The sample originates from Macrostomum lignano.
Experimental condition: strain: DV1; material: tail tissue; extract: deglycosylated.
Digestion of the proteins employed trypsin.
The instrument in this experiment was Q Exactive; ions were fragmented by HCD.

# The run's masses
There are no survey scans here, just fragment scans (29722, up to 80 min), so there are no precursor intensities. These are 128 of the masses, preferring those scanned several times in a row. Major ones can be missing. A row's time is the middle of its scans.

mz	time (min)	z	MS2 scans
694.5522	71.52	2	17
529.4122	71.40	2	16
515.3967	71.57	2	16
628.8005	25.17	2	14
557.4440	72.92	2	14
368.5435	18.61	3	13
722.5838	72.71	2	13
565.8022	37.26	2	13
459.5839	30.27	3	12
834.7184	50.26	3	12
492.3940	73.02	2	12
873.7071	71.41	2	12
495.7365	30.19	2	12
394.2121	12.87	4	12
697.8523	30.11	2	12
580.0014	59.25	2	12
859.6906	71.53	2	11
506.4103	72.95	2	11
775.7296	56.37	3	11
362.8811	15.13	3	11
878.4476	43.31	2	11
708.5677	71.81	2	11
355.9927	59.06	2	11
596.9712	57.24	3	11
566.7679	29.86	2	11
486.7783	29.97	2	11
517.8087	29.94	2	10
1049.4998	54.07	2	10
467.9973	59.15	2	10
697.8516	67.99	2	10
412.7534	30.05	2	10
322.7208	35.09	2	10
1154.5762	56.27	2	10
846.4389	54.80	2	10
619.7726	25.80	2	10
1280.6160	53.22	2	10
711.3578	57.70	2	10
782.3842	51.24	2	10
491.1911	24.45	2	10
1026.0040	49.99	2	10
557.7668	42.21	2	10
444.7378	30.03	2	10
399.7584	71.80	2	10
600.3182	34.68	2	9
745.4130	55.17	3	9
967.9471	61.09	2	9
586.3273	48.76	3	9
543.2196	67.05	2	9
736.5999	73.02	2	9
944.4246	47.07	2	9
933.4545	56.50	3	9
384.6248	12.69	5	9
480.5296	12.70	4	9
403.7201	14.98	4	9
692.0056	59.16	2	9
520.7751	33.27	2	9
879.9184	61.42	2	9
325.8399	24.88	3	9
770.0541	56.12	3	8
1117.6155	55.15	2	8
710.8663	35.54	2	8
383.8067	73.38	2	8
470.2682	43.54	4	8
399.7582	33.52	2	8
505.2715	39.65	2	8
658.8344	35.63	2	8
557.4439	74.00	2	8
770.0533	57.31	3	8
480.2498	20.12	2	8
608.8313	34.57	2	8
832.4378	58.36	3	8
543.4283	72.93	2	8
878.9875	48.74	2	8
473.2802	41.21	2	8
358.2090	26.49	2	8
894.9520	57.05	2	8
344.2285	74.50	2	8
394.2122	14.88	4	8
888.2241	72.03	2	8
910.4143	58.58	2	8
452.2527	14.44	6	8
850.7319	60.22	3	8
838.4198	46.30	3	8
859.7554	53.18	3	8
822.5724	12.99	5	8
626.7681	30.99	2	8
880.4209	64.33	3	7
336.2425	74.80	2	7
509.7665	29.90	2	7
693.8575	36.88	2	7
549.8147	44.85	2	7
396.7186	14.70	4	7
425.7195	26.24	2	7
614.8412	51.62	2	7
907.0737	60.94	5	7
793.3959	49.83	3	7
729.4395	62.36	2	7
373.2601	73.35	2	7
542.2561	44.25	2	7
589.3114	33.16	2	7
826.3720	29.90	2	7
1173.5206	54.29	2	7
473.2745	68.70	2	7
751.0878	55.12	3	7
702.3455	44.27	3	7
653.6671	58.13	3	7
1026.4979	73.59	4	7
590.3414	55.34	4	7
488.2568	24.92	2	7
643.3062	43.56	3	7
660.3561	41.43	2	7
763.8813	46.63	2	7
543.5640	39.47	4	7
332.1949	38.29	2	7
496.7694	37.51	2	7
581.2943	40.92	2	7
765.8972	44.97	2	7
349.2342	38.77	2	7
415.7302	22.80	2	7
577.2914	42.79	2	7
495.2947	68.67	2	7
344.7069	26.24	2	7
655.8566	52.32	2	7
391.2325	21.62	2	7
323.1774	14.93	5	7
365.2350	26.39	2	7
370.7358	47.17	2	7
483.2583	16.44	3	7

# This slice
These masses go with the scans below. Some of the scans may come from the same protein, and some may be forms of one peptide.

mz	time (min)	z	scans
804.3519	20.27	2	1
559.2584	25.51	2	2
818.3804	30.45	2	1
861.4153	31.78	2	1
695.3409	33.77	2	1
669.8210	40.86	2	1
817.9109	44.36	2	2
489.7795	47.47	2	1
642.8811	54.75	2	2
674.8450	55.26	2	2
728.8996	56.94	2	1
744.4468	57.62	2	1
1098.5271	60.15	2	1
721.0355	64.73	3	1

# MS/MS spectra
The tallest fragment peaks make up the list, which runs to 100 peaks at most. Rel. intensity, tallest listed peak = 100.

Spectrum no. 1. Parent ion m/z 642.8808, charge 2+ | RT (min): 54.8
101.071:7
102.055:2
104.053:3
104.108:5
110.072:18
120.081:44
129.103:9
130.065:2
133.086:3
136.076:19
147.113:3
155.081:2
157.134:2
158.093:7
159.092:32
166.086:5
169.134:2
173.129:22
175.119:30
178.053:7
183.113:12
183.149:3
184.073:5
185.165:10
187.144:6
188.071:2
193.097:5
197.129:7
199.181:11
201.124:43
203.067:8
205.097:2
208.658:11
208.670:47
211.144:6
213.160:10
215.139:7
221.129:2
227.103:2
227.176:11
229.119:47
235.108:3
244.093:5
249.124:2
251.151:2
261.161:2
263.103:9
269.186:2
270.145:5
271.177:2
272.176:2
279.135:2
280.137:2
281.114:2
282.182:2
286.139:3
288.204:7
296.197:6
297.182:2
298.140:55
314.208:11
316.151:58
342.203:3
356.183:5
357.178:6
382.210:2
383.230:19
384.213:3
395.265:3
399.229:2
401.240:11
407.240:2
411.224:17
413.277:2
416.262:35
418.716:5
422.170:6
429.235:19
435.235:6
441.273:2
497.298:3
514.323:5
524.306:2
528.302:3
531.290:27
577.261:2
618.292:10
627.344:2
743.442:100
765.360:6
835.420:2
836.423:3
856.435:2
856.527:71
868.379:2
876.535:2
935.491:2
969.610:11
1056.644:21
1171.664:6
Peak annotations:
| m/z | ion |
|---|---|
| 175.119 | y(1) |
| 288.204 | y(2) |
| 416.262 | y(3) |
| 531.290 | y(4) |
| 743.442 | y(6) |
| 856.527 | y(7) |
| 969.610 | y(8) |
| 1056.644 | y(9) |
| 1171.664 | y(10) |
| 229.119 | b(2) |
| 316.151 | b(3) |
| 429.235 | b(4) |
| 158.093 | y(1)-NH3 |
| 271.177 | y(2)-NH3 |
| 627.344 | y(5)-NH3 |
| 298.140 | b(3)-H2O |
| 411.224 | b(4)-H2O |
| 524.306 | b(5)-H2O |
| 201.124 | a(2) |
| 401.240 | a(4) |
| 185.165 | int. LV-CO |
| 199.181 | int. LL-CO |
| 203.067 | int. DS |
| 213.160 | int. LV |
| 227.176 | int. LL |
| 244.093 | int. DQ |
| 296.197 | int. SLL-H2O |
| 314.208 | int. SLL |
| 357.178 | int. LDQ |
| 413.277 | int. SLLV |
| 441.273 | int. LVLD |
| 101.071 | imm(Q) |
Peptide: LDSLLVLDQLR - very strong, 99%
Protein: Paramyosin (A0A1I8G101)

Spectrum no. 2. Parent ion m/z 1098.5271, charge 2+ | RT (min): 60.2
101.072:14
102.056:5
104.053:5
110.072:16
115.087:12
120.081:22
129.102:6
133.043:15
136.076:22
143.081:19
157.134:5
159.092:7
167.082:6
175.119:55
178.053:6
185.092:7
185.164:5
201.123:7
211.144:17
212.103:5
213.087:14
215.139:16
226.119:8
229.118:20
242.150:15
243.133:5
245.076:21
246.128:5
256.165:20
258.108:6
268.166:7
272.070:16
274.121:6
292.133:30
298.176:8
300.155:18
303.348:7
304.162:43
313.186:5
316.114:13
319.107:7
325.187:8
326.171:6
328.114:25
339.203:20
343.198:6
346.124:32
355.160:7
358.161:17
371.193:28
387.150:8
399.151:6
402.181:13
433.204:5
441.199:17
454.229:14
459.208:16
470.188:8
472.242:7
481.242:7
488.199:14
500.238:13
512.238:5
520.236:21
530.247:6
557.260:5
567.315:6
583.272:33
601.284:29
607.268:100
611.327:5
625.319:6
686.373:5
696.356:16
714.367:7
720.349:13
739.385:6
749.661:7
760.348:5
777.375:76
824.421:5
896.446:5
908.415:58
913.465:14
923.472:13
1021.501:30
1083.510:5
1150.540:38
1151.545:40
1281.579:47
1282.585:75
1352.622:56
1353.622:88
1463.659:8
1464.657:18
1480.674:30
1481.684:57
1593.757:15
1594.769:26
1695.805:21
Peak annotations:
| m/z | ion |
|---|---|
| 175.119 | y(1) |
| 304.162 | y(2) |
| 433.204 | y(3) |
| 520.236 | y(4) |
| 607.268 | y(5) |
| 720.349 | y(6) |
| 777.375 | y(7) |
| 908.415 | y(8) |
| 1021.501 | y(9) |
| 1150.540 | y(10) |
| 1281.579 | y(11) |
| 1352.622 | y(12) |
| 1480.674 | y(13) |
| 1593.757 | y(14) |
| 143.081 | b(2) |
| 256.165 | b(3) |
| 371.193 | b(4) |
| 500.238 | b(5) |
| 601.284 | b(6) |
| 714.367 | b(7) |
| 913.465 | b(9) |
| 760.348 | y(7)-NH3 |
| 1463.659 | y(13)-NH3 |
| 583.272 | b(6)-H2O |
| 696.356 | b(7)-H2O |
| 824.421 | b(8)-H2O |
| 896.446 | b(9)-NH3 |
| 115.087 | a(2) |
| 343.198 | a(4) |
| 472.242 | a(5) |
| 686.373 | a(7) |
| 201.123 | int. IS |
| 215.139 | int. TL |
| 229.118 | int. LD |
| 242.150 | int. LQ |
| 243.133 | int. EI |
| 245.076 | int. DE |
| 300.155 | int. ALD |
| 313.186 | int. LQA |
| 328.114 | int. DET-H2O |
| 346.124 | int. DET |
| 358.161 | int. LDE |
| 459.208 | int. LDET |
| 101.072 | imm(Q) |
| 102.056 | imm(E) |
| 104.053 | imm(M) |
| 1151.545 | y(10) M+1 |
| 1282.585 | y(11) M+1 |
| 1353.622 | y(12) M+1 |
| 1464.657 | y(13)-NH3 M+1 |
| 1481.684 | y(13) M+1 |
| 1594.769 | y(14) M+1 |
Peptide: AALDETLQAMEIMGISSEER at M+2 - very strong, 99%
Protein: Paramyosin (A0A1I8G101)

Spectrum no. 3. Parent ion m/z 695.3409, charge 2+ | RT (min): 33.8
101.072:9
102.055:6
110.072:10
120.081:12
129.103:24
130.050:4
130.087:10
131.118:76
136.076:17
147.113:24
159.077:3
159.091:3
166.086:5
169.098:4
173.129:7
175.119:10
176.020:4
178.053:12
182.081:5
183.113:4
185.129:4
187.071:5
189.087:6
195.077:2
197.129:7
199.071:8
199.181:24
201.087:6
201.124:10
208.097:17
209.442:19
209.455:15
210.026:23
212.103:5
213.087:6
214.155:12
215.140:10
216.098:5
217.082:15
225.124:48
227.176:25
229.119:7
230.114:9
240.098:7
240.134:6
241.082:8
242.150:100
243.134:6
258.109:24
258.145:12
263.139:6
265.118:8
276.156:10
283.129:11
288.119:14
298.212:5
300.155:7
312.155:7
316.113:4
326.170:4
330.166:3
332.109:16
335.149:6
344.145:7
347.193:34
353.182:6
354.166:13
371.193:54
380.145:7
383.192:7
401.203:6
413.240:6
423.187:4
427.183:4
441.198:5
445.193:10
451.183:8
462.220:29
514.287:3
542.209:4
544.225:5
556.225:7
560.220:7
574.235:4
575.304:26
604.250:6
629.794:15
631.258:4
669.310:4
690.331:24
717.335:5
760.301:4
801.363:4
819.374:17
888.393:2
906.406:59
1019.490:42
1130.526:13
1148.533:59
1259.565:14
Peak annotations:
| m/z | ion |
|---|---|
| 147.113 | y(1) |
| 276.156 | y(2) |
| 347.193 | y(3) |
| 462.220 | y(4) |
| 575.304 | y(5) |
| 690.331 | y(6) |
| 819.374 | y(7) |
| 906.406 | y(8) |
| 1019.490 | y(9) |
| 1148.533 | y(10) |
| 242.150 | b(2) |
| 371.193 | b(3) |
| 129.103 | y(1)-H2O |
| 130.087 | y(1)-NH3 |
| 258.145 | y(2)-H2O |
| 330.166 | y(3)-NH3 |
| 445.193 | y(4)-NH3 |
| 801.363 | y(7)-H2O |
| 888.393 | y(8)-H2O |
| 1130.526 | y(10)-H2O |
| 1259.565 | y(11)-NH3 |
| 629.794 | y(11)-H2O^2 |
| 225.124 | b(2)-NH3 |
| 353.182 | b(3)-H2O |
| 354.166 | b(3)-NH3 |
| 214.155 | a(2) |
| 159.077 | int. DA-CO |
| 173.129 | int. LS-CO |
| 183.113 | int. LS-H2O |
| 187.071 | int. DA |
| 189.087 | int. SE-CO |
| 199.071 | int. SE-H2O |
| 201.087 | int. AE |
| 201.124 | int. LS |
| 215.140 | int. EL-CO |
| 217.082 | int. SE |
| 229.119 | int. DL |
| 230.114 | int. QE-CO |
| 240.098 | int. QE-H2O |
| 243.134 | int. EL |
| 258.109 | int. QE |
| 300.155 | int. LDA |
| 316.113 | int. DAE |
| 332.109 | int. SED |
| 344.145 | int. DLD |
| 101.072 | imm(Q) |
| 102.055 | imm(E) |
Peptide: IQELSEDLDAEK - very strong, 99%
Protein: Paramyosin (A0A1I8G101)

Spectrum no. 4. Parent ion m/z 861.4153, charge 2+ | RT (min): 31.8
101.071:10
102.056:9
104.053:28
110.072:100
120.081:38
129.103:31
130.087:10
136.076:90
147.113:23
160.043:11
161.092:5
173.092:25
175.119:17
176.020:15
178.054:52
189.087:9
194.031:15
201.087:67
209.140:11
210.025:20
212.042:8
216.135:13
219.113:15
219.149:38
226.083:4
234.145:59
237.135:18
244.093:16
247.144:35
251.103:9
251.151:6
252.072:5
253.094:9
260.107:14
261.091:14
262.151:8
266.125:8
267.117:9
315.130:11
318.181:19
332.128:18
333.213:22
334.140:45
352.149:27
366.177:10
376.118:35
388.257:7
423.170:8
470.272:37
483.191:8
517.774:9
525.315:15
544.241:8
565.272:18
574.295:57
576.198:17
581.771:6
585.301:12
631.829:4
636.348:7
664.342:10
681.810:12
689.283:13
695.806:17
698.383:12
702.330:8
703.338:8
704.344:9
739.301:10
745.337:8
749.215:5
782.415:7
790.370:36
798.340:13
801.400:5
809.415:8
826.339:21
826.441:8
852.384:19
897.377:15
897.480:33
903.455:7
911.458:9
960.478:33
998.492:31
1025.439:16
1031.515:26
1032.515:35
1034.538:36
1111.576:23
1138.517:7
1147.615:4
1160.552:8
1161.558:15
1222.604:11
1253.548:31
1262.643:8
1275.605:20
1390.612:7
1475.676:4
Peak annotations:
| m/z | ion |
|---|---|
| 147.113 | y(1) |
| 388.257 | y(3) |
| 525.315 | y(4) |
| 782.415 | y(6) |
| 911.458 | y(7) |
| 998.492 | y(8) |
| 1111.576 | y(9) |
| 189.087 | b(2) |
| 352.149 | b(3) |
| 483.191 | b(4) |
| 129.103 | y(1)-H2O |
| 130.087 | y(1)-NH3 |
| 636.348 | y(5)-NH3 |
| 1222.604 | y(10)-NH3 |
| 334.140 | b(3)-H2O |
| 161.092 | a(2) |
| 423.170 | int. YMQ |
| 101.071 | imm(Q) |
| 102.056 | imm(E) |
| 104.053 | imm(M) |
| 110.072 | imm(H) |
| 136.076 | imm(Y) |
Peptide: TSYMQLSEEQHQLK - very strong, 99%
Protein: Paramyosin (A0A1I8G101)

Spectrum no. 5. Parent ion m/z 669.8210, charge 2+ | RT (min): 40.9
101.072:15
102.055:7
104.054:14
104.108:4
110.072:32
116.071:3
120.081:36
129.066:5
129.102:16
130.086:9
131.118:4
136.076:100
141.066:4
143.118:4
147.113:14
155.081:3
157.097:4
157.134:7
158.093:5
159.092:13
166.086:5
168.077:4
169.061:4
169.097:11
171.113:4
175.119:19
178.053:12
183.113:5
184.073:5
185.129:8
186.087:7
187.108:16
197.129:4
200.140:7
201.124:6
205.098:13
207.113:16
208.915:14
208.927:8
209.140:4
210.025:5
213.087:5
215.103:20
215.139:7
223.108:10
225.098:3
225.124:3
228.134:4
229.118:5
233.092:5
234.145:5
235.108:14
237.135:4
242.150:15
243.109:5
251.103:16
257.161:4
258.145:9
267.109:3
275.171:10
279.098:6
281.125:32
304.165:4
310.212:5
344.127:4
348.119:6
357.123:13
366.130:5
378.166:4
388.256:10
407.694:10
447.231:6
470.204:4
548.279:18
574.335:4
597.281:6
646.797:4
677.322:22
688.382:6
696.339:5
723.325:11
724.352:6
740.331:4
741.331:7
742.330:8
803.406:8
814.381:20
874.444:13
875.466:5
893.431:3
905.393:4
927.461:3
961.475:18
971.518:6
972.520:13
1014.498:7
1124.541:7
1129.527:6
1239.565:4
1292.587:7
Peak annotations:
| m/z | ion |
|---|---|
| 147.113 | y(1) |
| 275.171 | y(2) |
| 388.256 | y(3) |
| 574.335 | y(4) |
| 688.382 | y(5) |
| 803.406 | y(6) |
| 874.444 | y(7) |
| 961.475 | y(8) |
| 1124.541 | y(9) |
| 1239.565 | y(10) |
| 215.103 | b(2) |
| 378.166 | b(3) |
| 129.102 | y(1)-H2O |
| 130.086 | y(1)-NH3 |
| 257.161 | y(2)-H2O |
| 258.145 | y(2)-NH3 |
| 187.108 | a(2) |
| 348.119 | int. DYS-H2O |
| 366.130 | int. DYS |
| 101.072 | imm(Q) |
| 136.076 | imm(Y) |
| 159.092 | imm(W) |
Peptide: VDYSADNWLQK - very strong, 99%
Protein: Paramyosin (A0A1I8G101)

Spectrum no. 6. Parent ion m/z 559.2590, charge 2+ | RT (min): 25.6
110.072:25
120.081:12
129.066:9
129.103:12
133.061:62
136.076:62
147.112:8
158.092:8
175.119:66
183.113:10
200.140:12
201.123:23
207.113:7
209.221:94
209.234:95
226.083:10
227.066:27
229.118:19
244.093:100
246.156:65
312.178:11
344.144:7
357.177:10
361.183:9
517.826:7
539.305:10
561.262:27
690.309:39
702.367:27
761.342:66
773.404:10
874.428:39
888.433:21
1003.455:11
Peak annotations:
| m/z | ion |
|---|---|
| 175.119 | y(1) |
| 246.156 | y(2) |
| 361.183 | y(3) |
| 561.262 | y(5) |
| 690.309 | y(6) |
| 761.342 | y(7) |
| 874.428 | y(8) |
| 244.093 | b(2) |
| 357.177 | b(3) |
| 158.092 | y(1)-NH3 |
| 226.083 | b(2)-H2O |
| 227.066 | b(2)-NH3 |
Peptide: DQLAEAEDAR - very strong, 99%
Protein: Paramyosin (A0A1I8G101)

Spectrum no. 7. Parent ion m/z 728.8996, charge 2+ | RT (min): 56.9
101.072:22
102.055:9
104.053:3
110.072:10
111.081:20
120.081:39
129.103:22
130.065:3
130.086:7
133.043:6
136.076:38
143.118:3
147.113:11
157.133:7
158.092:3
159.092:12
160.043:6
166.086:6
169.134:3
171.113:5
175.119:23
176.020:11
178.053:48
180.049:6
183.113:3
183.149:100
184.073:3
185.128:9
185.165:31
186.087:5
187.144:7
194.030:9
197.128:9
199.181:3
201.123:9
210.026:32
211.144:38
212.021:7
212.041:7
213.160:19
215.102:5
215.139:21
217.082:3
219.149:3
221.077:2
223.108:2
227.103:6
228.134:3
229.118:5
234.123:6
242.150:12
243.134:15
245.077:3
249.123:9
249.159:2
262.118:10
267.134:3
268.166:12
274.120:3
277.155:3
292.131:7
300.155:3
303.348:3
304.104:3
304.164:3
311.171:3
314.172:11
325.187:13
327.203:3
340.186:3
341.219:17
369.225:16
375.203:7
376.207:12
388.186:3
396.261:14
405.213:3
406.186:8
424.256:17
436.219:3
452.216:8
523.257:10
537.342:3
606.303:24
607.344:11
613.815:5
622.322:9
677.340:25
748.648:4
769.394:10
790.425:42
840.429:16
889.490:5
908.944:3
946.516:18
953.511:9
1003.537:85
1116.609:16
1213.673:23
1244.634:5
Peak annotations:
| m/z | ion |
|---|---|
| 147.113 | y(1) |
| 452.216 | y(4) |
| 523.257 | y(5) |
| 622.322 | y(6) |
| 769.394 | y(7) |
| 840.429 | y(8) |
| 953.511 | y(9) |
| 1244.634 | y(11) |
| 213.160 | b(2) |
| 341.219 | b(3) |
| 129.103 | y(1)-H2O |
| 130.086 | y(1)-NH3 |
| 613.815 | y(11)-H2O^2 |
| 185.165 | a(2) |
| 101.072 | imm(Q) |
| 104.053 | imm(M) |
| 120.081 | imm(F) |
| 136.076 | imm(Y) |
Peptide: VIQYLAFVASSMK - very strong, 98%
Protein: Paramyosin (A0A1I8G101)

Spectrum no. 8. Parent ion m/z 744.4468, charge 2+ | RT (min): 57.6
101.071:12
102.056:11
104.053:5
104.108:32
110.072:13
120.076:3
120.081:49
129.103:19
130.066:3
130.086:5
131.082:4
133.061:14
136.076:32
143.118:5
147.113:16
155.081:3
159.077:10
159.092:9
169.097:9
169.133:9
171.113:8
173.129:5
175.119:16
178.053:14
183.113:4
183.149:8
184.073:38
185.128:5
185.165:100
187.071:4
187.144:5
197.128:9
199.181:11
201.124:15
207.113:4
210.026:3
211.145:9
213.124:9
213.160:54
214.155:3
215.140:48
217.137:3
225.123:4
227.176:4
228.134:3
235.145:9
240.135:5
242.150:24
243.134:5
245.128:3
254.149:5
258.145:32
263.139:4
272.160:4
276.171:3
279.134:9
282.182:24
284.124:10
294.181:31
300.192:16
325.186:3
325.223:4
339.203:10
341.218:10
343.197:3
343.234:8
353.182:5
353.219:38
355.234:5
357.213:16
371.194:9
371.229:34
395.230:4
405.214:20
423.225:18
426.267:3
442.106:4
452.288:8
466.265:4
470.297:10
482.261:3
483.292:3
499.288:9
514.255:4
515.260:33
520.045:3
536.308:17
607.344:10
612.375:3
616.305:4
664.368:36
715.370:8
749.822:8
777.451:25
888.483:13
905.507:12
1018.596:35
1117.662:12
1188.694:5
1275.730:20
Peak annotations:
| m/z | ion |
|---|---|
| 147.113 | y(1) |
| 294.181 | y(2) |
| 423.225 | y(3) |
| 536.308 | y(4) |
| 607.344 | y(5) |
| 664.368 | y(6) |
| 777.451 | y(7) |
| 905.507 | y(8) |
| 1018.596 | y(9) |
| 1117.662 | y(10) |
| 1188.694 | y(11) |
| 1275.730 | y(12) |
| 213.160 | b(2) |
| 300.192 | b(3) |
| 371.229 | b(4) |
| 470.297 | b(5) |
| 129.103 | y(1)-H2O |
| 130.086 | y(1)-NH3 |
| 276.171 | y(2)-H2O |
| 405.214 | y(3)-H2O |
| 888.483 | y(8)-NH3 |
| 282.182 | b(3)-H2O |
| 353.219 | b(4)-H2O |
| 452.288 | b(5)-H2O |
| 185.165 | a(2) |
| 343.234 | a(4) |
| 131.082 | int. SA-CO |
| 143.118 | int. AV-CO |
| 159.077 | int. SA |
| 171.113 | int. AV |
| 173.129 | int. IS-CO |
| 183.113 | int. IS-H2O |
| 185.128 | int. AI |
| 201.124 | int. IS |
| 214.155 | int. LQ-CO |
| 215.140 | int. IE-CO |
| 225.123 | int. IE-H2O |
| 240.135 | int. SAV-H2O |
| 242.150 | int. LQ |
| 243.134 | int. IE |
| 254.149 | int. ISA-H2O |
| 258.145 | int. SAV |
| 272.160 | int. ISA |
| 341.218 | int. VLQ |
| 355.234 | int. LQL |
| 371.194 | int. GAIE |
| 101.071 | imm(Q) |
| 102.056 | imm(E) |
| 120.081 | imm(F) |
Peptide: VISAVLQLGAIEFK - very strong, 99%
Protein: Paramyosin (A0A1I8G101)

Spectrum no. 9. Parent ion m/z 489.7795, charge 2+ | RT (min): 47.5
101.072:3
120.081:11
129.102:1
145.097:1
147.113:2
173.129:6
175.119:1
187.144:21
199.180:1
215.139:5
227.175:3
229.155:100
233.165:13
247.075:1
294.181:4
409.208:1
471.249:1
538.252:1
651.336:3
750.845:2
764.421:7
Peak annotations:
| m/z | ion |
|---|---|
| 147.113 | y(1) |
| 294.181 | y(2) |
| 409.208 | y(3) |
| 538.252 | y(4) |
| 651.336 | y(5) |
| 764.421 | y(6) |
| 215.139 | b(2) |
| 129.102 | y(1)-H2O |
| 187.144 | a(2) |
| 471.249 | int. LLED |
| 120.081 | imm(F) |
Peptide: TLLLEDFK - very strong, 99%
Protein: Paramyosin (A0A1I8G101)

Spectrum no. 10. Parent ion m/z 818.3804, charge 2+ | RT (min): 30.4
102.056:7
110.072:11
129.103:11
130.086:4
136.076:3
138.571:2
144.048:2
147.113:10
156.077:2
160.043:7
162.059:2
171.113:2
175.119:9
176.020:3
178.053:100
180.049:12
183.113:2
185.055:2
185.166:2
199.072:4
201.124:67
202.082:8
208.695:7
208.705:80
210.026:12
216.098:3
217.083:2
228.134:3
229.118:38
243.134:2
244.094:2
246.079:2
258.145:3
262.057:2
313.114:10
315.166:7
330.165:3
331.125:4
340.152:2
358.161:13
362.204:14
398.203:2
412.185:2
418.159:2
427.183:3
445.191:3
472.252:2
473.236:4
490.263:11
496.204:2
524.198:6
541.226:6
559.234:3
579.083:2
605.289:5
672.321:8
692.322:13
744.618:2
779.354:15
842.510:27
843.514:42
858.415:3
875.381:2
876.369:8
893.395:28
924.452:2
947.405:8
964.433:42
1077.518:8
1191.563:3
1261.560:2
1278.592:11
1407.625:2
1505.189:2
Peak annotations:
| m/z | ion |
|---|---|
| 147.113 | y(1) |
| 362.204 | y(3) |
| 490.263 | y(4) |
| 605.289 | y(5) |
| 692.322 | y(6) |
| 779.354 | y(7) |
| 893.395 | y(8) |
| 964.433 | y(9) |
| 1077.518 | y(10) |
| 1191.563 | y(11) |
| 1278.592 | y(12) |
| 1407.625 | y(13) |
| 229.118 | b(2) |
| 358.161 | b(3) |
| 445.191 | b(4) |
| 559.234 | b(5) |
| 672.321 | b(6) |
| 129.103 | y(1)-H2O |
| 130.086 | y(1)-NH3 |
| 258.145 | y(2)-NH3 |
| 472.252 | y(4)-H2O |
| 473.236 | y(4)-NH3 |
| 875.381 | y(8)-H2O |
| 876.369 | y(8)-NH3 |
| 947.405 | y(9)-NH3 |
| 1261.560 | y(12)-NH3 |
| 340.152 | b(3)-H2O |
| 427.183 | b(4)-H2O |
| 541.226 | b(5)-H2O |
| 201.124 | a(2) |
| 330.165 | a(3) |
| 199.072 | int. ES-H2O |
| 202.082 | int. SN |
| 216.098 | int. QS |
| 217.083 | int. ES |
| 228.134 | int. NL |
| 243.134 | int. LE |
| 244.094 | int. DQ |
| 313.114 | int. ESN-H2O |
| 315.166 | int. SNL |
| 331.125 | int. ESN |
| 418.159 | int. SSDQ |
| 102.056 | imm(E) |
Peptide: DLESNLANSSDQSQK - very strong, 99%
Protein: Paramyosin (A0A1I8G101)

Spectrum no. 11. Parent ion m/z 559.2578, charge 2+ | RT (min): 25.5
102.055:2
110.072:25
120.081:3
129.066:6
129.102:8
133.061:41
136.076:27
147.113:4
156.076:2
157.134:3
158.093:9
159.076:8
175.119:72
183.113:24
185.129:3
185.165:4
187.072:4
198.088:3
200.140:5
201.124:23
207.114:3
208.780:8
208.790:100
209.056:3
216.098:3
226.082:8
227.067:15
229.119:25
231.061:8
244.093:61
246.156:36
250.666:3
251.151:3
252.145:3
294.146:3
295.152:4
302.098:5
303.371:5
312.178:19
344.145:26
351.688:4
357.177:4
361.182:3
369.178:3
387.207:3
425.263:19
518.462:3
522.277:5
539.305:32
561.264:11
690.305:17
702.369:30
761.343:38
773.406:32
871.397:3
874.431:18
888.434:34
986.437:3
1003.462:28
The same precursor as scan 6 and at about the same time. The peaks in common include scan 6's b(3), y(1), y(2), y(3), y(5), y(6), y(7) and y(8).
Peak annotations:
| m/z | ion |
|---|---|
| 175.119 | y(1) |
| 246.156 | y(2) |
| 361.182 | y(3) |
| 561.264 | y(5) |
| 690.305 | y(6) |
| 761.343 | y(7) |
| 874.431 | y(8) |
| 244.093 | b(2) |
| 357.177 | b(3) |
| 158.093 | y(1)-NH3 |
| 226.082 | b(2)-H2O |
| 227.067 | b(2)-NH3 |
| 216.098 | a(2) |
| 102.055 | imm(E) |
Peptide: DQLAEAEDAR - strong, 90%
Protein: Paramyosin (A0A1I8G101)

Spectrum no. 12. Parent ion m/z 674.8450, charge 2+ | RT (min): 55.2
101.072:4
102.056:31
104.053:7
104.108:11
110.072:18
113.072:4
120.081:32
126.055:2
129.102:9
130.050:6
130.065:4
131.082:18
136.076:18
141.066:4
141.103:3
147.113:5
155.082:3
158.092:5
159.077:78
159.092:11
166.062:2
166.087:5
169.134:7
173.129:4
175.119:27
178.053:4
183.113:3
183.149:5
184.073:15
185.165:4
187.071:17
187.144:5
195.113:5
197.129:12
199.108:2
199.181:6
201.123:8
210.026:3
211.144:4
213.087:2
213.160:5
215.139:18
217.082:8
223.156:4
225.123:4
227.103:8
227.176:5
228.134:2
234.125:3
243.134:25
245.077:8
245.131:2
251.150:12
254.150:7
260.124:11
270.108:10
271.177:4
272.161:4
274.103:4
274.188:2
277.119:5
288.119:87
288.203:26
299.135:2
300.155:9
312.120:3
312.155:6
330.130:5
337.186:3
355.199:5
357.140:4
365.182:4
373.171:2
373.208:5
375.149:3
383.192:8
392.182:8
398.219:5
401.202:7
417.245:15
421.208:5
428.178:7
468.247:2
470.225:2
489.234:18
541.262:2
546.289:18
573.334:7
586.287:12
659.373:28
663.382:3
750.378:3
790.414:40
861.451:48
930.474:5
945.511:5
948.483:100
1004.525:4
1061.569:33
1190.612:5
Peak annotations:
| m/z | ion |
|---|---|
| 175.119 | y(1) |
| 288.203 | y(2) |
| 417.245 | y(3) |
| 546.289 | y(4) |
| 659.373 | y(5) |
| 790.414 | y(6) |
| 861.451 | y(7) |
| 948.483 | y(8) |
| 1061.569 | y(9) |
| 1190.612 | y(10) |
| 159.077 | b(2) |
| 288.119 | b(3) |
| 401.202 | b(4) |
| 158.092 | y(1)-NH3 |
| 271.177 | y(2)-NH3 |
| 930.474 | y(8)-H2O |
| 141.066 | b(2)-H2O |
| 270.108 | b(3)-H2O |
| 383.192 | b(4)-H2O |
| 470.225 | b(5)-H2O |
| 541.262 | b(6)-H2O |
| 131.082 | a(2) |
| 260.124 | a(3) |
| 373.208 | a(4) |
| 173.129 | int. LS-CO |
| 183.113 | int. LS-H2O |
| 187.071 | int. GE |
| 201.123 | int. LS |
| 215.139 | int. EL-CO |
| 225.123 | int. EL-H2O |
| 243.134 | int. EL |
| 245.131 | int. ML |
| 254.150 | int. LSA-H2O |
| 272.161 | int. LSA |
| 300.155 | int. GEL |
| 102.056 | imm(E) |
| 104.053 | imm(M) |
Peptide: TGELSAMLEELR - very strong, 99%
Protein: Paramyosin (A0A1I8G101)

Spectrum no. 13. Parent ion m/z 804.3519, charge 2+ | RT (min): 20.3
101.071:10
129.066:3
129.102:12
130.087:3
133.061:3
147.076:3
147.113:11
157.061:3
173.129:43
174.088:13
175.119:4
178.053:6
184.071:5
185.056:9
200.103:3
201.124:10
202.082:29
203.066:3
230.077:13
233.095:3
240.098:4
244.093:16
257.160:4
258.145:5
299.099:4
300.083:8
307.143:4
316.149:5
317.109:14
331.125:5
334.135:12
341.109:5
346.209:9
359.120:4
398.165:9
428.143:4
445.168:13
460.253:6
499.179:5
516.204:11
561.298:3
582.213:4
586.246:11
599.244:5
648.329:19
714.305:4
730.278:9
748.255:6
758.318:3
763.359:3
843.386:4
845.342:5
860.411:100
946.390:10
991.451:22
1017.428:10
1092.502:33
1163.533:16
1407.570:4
Peak annotations:
| m/z | ion |
|---|---|
| 147.113 | y(1) |
| 346.209 | y(3) |
| 460.253 | y(4) |
| 561.298 | y(5) |
| 648.329 | y(6) |
| 763.359 | y(7) |
| 860.411 | y(8) |
| 991.451 | y(9) |
| 1092.502 | y(10) |
| 1163.533 | y(11) |
| 202.082 | b(2) |
| 317.109 | b(3) |
| 445.168 | b(4) |
| 516.204 | b(5) |
| 845.342 | b(8) |
| 129.102 | y(1)-H2O |
| 130.087 | y(1)-NH3 |
| 257.160 | y(2)-H2O |
| 258.145 | y(2)-NH3 |
| 843.386 | y(8)-NH3 |
| 184.071 | b(2)-H2O |
| 185.056 | b(2)-NH3 |
| 299.099 | b(3)-H2O |
| 300.083 | b(3)-NH3 |
| 428.143 | b(4)-NH3 |
| 499.179 | b(5)-NH3 |
| 599.244 | b(6)-H2O |
| 730.278 | b(7)-H2O |
| 174.088 | a(2) |
| 200.103 | int. QA |
| 203.066 | int. SD |
| 233.095 | int. TM |
| 244.093 | int. DQ |
| 331.125 | int. SDQ |
| 586.246 | int. PDSTNA |
| 101.071 | imm(Q) |
Peptide: NSDQATMPDSTNAQK - very strong, 99%
Protein: Paramyosin (A0A1I8G101)

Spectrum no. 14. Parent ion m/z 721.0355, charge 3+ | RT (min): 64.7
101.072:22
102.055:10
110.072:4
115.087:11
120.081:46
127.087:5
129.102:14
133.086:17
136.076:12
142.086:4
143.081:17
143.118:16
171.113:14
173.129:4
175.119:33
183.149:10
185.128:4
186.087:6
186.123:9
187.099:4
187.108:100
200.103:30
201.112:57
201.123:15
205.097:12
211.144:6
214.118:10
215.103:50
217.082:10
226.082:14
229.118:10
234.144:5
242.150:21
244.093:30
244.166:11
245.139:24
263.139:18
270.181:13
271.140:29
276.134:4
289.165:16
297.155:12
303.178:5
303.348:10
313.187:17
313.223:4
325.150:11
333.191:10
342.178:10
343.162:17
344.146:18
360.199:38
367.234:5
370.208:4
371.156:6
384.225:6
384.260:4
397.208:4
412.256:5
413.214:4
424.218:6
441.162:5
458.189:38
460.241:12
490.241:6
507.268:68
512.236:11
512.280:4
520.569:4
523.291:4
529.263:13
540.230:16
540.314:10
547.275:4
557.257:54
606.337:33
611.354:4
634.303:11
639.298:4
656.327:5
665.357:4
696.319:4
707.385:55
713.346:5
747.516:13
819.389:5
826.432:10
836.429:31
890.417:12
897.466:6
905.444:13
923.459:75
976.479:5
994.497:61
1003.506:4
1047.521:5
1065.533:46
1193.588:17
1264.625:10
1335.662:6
Peak annotations:
| m/z | ion |
|---|---|
| 175.119 | y(1) |
| 303.178 | y(2) |
| 360.199 | y(3) |
| 507.268 | y(4) |
| 606.337 | y(5) |
| 707.385 | y(6) |
| 836.429 | y(7) |
| 923.459 | y(8) |
| 994.497 | y(9) |
| 1065.533 | y(10) |
| 1193.588 | y(11) |
| 1264.625 | y(12) |
| 1335.662 | y(13) |
| 215.103 | b(2) |
| 344.146 | b(3) |
| 458.189 | b(4) |
| 557.257 | b(5) |
| 656.327 | b(6) |
| 713.346 | b(7) |
| 826.432 | b(8) |
| 897.466 | b(9) |
| 490.241 | y(4)-NH3 |
| 905.444 | y(8)-H2O |
| 976.479 | y(9)-H2O |
| 1047.521 | y(10)-H2O |
| 441.162 | b(4)-NH3 |
| 540.230 | b(5)-NH3 |
| 639.298 | b(6)-NH3 |
| 696.319 | b(7)-NH3 |
| 187.108 | a(2) |
| 529.263 | a(5) |
| 115.087 | int. AA-CO |
| 143.081 | int. AA |
| 143.118 | int. GL-CO |
| 171.113 | int. GL |
| 173.129 | int. TV-CO |
| 185.128 | int. LA |
| 186.087 | int. GQ |
| 186.123 | int. NV-CO |
| 200.103 | int. AQ |
| 201.123 | int. TV |
| 205.097 | int. FG |
| 214.118 | int. NV |
| 217.082 | int. SE |
| 226.082 | int. EN-H2O |
| 229.118 | int. VE |
| 242.150 | int. GLA |
| 244.093 | int. EN |
| 270.181 | int. VGL |
| 271.140 | int. AAQ |
| 313.187 | int. NVV |
| 325.150 | int. VEN-H2O |
| 342.178 | int. AAQA |
| 343.162 | int. VEN |
| 370.208 | int. NVVG |
| 384.225 | int. LAAQ |
| 101.072 | imm(Q) |
| 102.055 | imm(E) |
| 120.081 | imm(F) |
Peptide: DVENVVGLAAQAASETVFGQR - very strong, 99%
Protein: Paramyosin (A0A1I8G101)

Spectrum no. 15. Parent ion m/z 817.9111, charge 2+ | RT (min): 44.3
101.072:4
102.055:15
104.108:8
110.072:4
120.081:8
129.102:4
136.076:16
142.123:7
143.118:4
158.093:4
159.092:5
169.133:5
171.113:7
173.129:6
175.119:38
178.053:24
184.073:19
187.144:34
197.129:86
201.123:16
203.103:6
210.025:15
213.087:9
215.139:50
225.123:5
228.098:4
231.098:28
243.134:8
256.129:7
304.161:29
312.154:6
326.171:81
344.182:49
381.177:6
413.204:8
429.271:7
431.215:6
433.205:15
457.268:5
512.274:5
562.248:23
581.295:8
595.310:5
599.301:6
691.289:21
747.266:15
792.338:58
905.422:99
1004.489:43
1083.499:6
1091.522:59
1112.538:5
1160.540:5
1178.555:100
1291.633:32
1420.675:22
Peak annotations:
| m/z | ion |
|---|---|
| 175.119 | y(1) |
| 304.161 | y(2) |
| 433.205 | y(3) |
| 562.248 | y(4) |
| 691.289 | y(5) |
| 792.338 | y(6) |
| 905.422 | y(7) |
| 1004.489 | y(8) |
| 1091.522 | y(9) |
| 1178.555 | y(10) |
| 1291.633 | y(11) |
| 1420.675 | y(12) |
| 215.139 | b(2) |
| 344.182 | b(3) |
| 457.268 | b(4) |
| 158.093 | y(1)-NH3 |
| 1160.540 | y(10)-H2O |
| 197.129 | b(2)-H2O |
| 326.171 | b(3)-H2O |
| 187.144 | a(2) |
| 429.271 | a(4) |
| 173.129 | int. LS-CO |
| 201.123 | int. LS |
| 203.103 | int. TE-CO |
| 213.087 | int. TE-H2O |
| 225.123 | int. EL-H2O |
| 231.098 | int. TE |
| 243.134 | int. EL |
| 431.215 | int. TELS |
| 102.055 | imm(E) |
Peptide: LTELSSVLTEEEER - very strong, 99%
Protein: Paramyosin (A0A1I8G101)

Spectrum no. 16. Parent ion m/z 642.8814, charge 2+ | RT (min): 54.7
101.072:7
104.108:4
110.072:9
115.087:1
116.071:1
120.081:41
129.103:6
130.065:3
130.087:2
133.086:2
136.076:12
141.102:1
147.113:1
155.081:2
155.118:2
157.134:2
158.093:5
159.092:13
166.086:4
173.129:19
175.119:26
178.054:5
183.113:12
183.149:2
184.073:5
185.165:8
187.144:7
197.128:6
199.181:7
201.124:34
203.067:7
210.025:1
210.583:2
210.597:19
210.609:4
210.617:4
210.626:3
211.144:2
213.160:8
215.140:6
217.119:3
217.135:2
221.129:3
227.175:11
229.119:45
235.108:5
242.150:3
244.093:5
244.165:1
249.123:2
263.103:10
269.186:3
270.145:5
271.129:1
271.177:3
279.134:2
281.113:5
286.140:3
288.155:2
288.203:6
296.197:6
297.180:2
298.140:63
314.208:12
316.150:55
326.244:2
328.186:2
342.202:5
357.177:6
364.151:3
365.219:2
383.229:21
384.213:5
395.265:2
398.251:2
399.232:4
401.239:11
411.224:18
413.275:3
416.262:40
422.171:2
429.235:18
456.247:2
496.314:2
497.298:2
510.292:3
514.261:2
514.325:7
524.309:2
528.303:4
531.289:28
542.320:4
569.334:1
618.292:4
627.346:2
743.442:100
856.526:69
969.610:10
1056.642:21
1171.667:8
Same precursor as scan 1 and at about the same time. Shared peaks include scan 1's y(2), y(3), y(4), y(6), y(7), y(8), y(9) and y(10).
Peak annotations:
| m/z | ion |
|---|---|
| 175.119 | y(1) |
| 288.203 | y(2) |
| 416.262 | y(3) |
| 531.289 | y(4) |
| 743.442 | y(6) |
| 856.526 | y(7) |
| 969.610 | y(8) |
| 1056.642 | y(9) |
| 1171.667 | y(10) |
| 229.119 | b(2) |
| 316.150 | b(3) |
| 429.235 | b(4) |
| 542.320 | b(5) |
| 158.093 | y(1)-NH3 |
| 271.177 | y(2)-NH3 |
| 398.251 | y(3)-H2O |
| 399.232 | y(3)-NH3 |
| 514.261 | y(4)-NH3 |
| 627.346 | y(5)-NH3 |
| 298.140 | b(3)-H2O |
| 411.224 | b(4)-H2O |
| 524.309 | b(5)-H2O |
| 201.124 | a(2) |
| 288.155 | a(3) |
| 401.239 | a(4) |
| 514.325 | a(5) |
| 185.165 | int. LV-CO |
| 199.181 | int. LL-CO |
| 203.067 | int. DS |
| 213.160 | int. LV |
| 227.175 | int. LL |
| 242.150 | int. QL |
| 244.093 | int. DQ |
| 296.197 | int. SLL-H2O |
| 314.208 | int. SLL |
| 326.244 | int. LLV |
| 328.186 | int. VLD |
| 357.177 | int. LDQ |
| 413.275 | int. SLLV |
| 456.247 | int. VLDQ |
| 101.072 | imm(Q) |
Peptide: LDSLLVLDQLR - very strong, 99%
Protein: Paramyosin (A0A1I8G101)

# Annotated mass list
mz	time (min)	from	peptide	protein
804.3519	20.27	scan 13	NSDQATMPDSTNAQK	Paramyosin (A0A1I8G101)
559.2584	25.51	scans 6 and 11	DQLAEAEDAR	Paramyosin (A0A1I8G101)
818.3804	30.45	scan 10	DLESNLANSSDQSQK	Paramyosin (A0A1I8G101)
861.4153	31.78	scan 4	TSYMQLSEEQHQLK	Paramyosin (A0A1I8G101)
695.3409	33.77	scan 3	IQELSEDLDAEK	Paramyosin (A0A1I8G101)
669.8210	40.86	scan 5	VDYSADNWLQK	Paramyosin (A0A1I8G101)
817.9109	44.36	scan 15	LTELSSVLTEEEER	Paramyosin (A0A1I8G101)
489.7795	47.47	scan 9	TLLLEDFK	Paramyosin (A0A1I8G101)
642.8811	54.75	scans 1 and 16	LDSLLVLDQLR	Paramyosin (A0A1I8G101)
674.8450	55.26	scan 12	TGELSAMLEELR	Paramyosin (A0A1I8G101)
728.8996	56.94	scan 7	VIQYLAFVASSMK	Paramyosin (A0A1I8G101)
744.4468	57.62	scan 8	VISAVLQLGAIEFK	Paramyosin (A0A1I8G101)
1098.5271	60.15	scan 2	AALDETLQAMEIMGISSEER at M+2	Paramyosin (A0A1I8G101)
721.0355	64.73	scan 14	DVENVVGLAAQAASETVFGQR	Paramyosin (A0A1I8G101)

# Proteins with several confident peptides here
- Scans 1, 2, 3, 4, 5, 6, 7, 8, 9, 10, 11, 12, 13, 14, 15 and 16: 14 peptides of Paramyosin (A0A1I8G101). These scans cover residues 194-206, 324-331, 350-369, 375-388, 392-406, 616-626, 653-673, 719-729, 909-922, 930-939, 946-957, 1011-1025, 1037-1050 and 1149-1160 of its 1987 residues.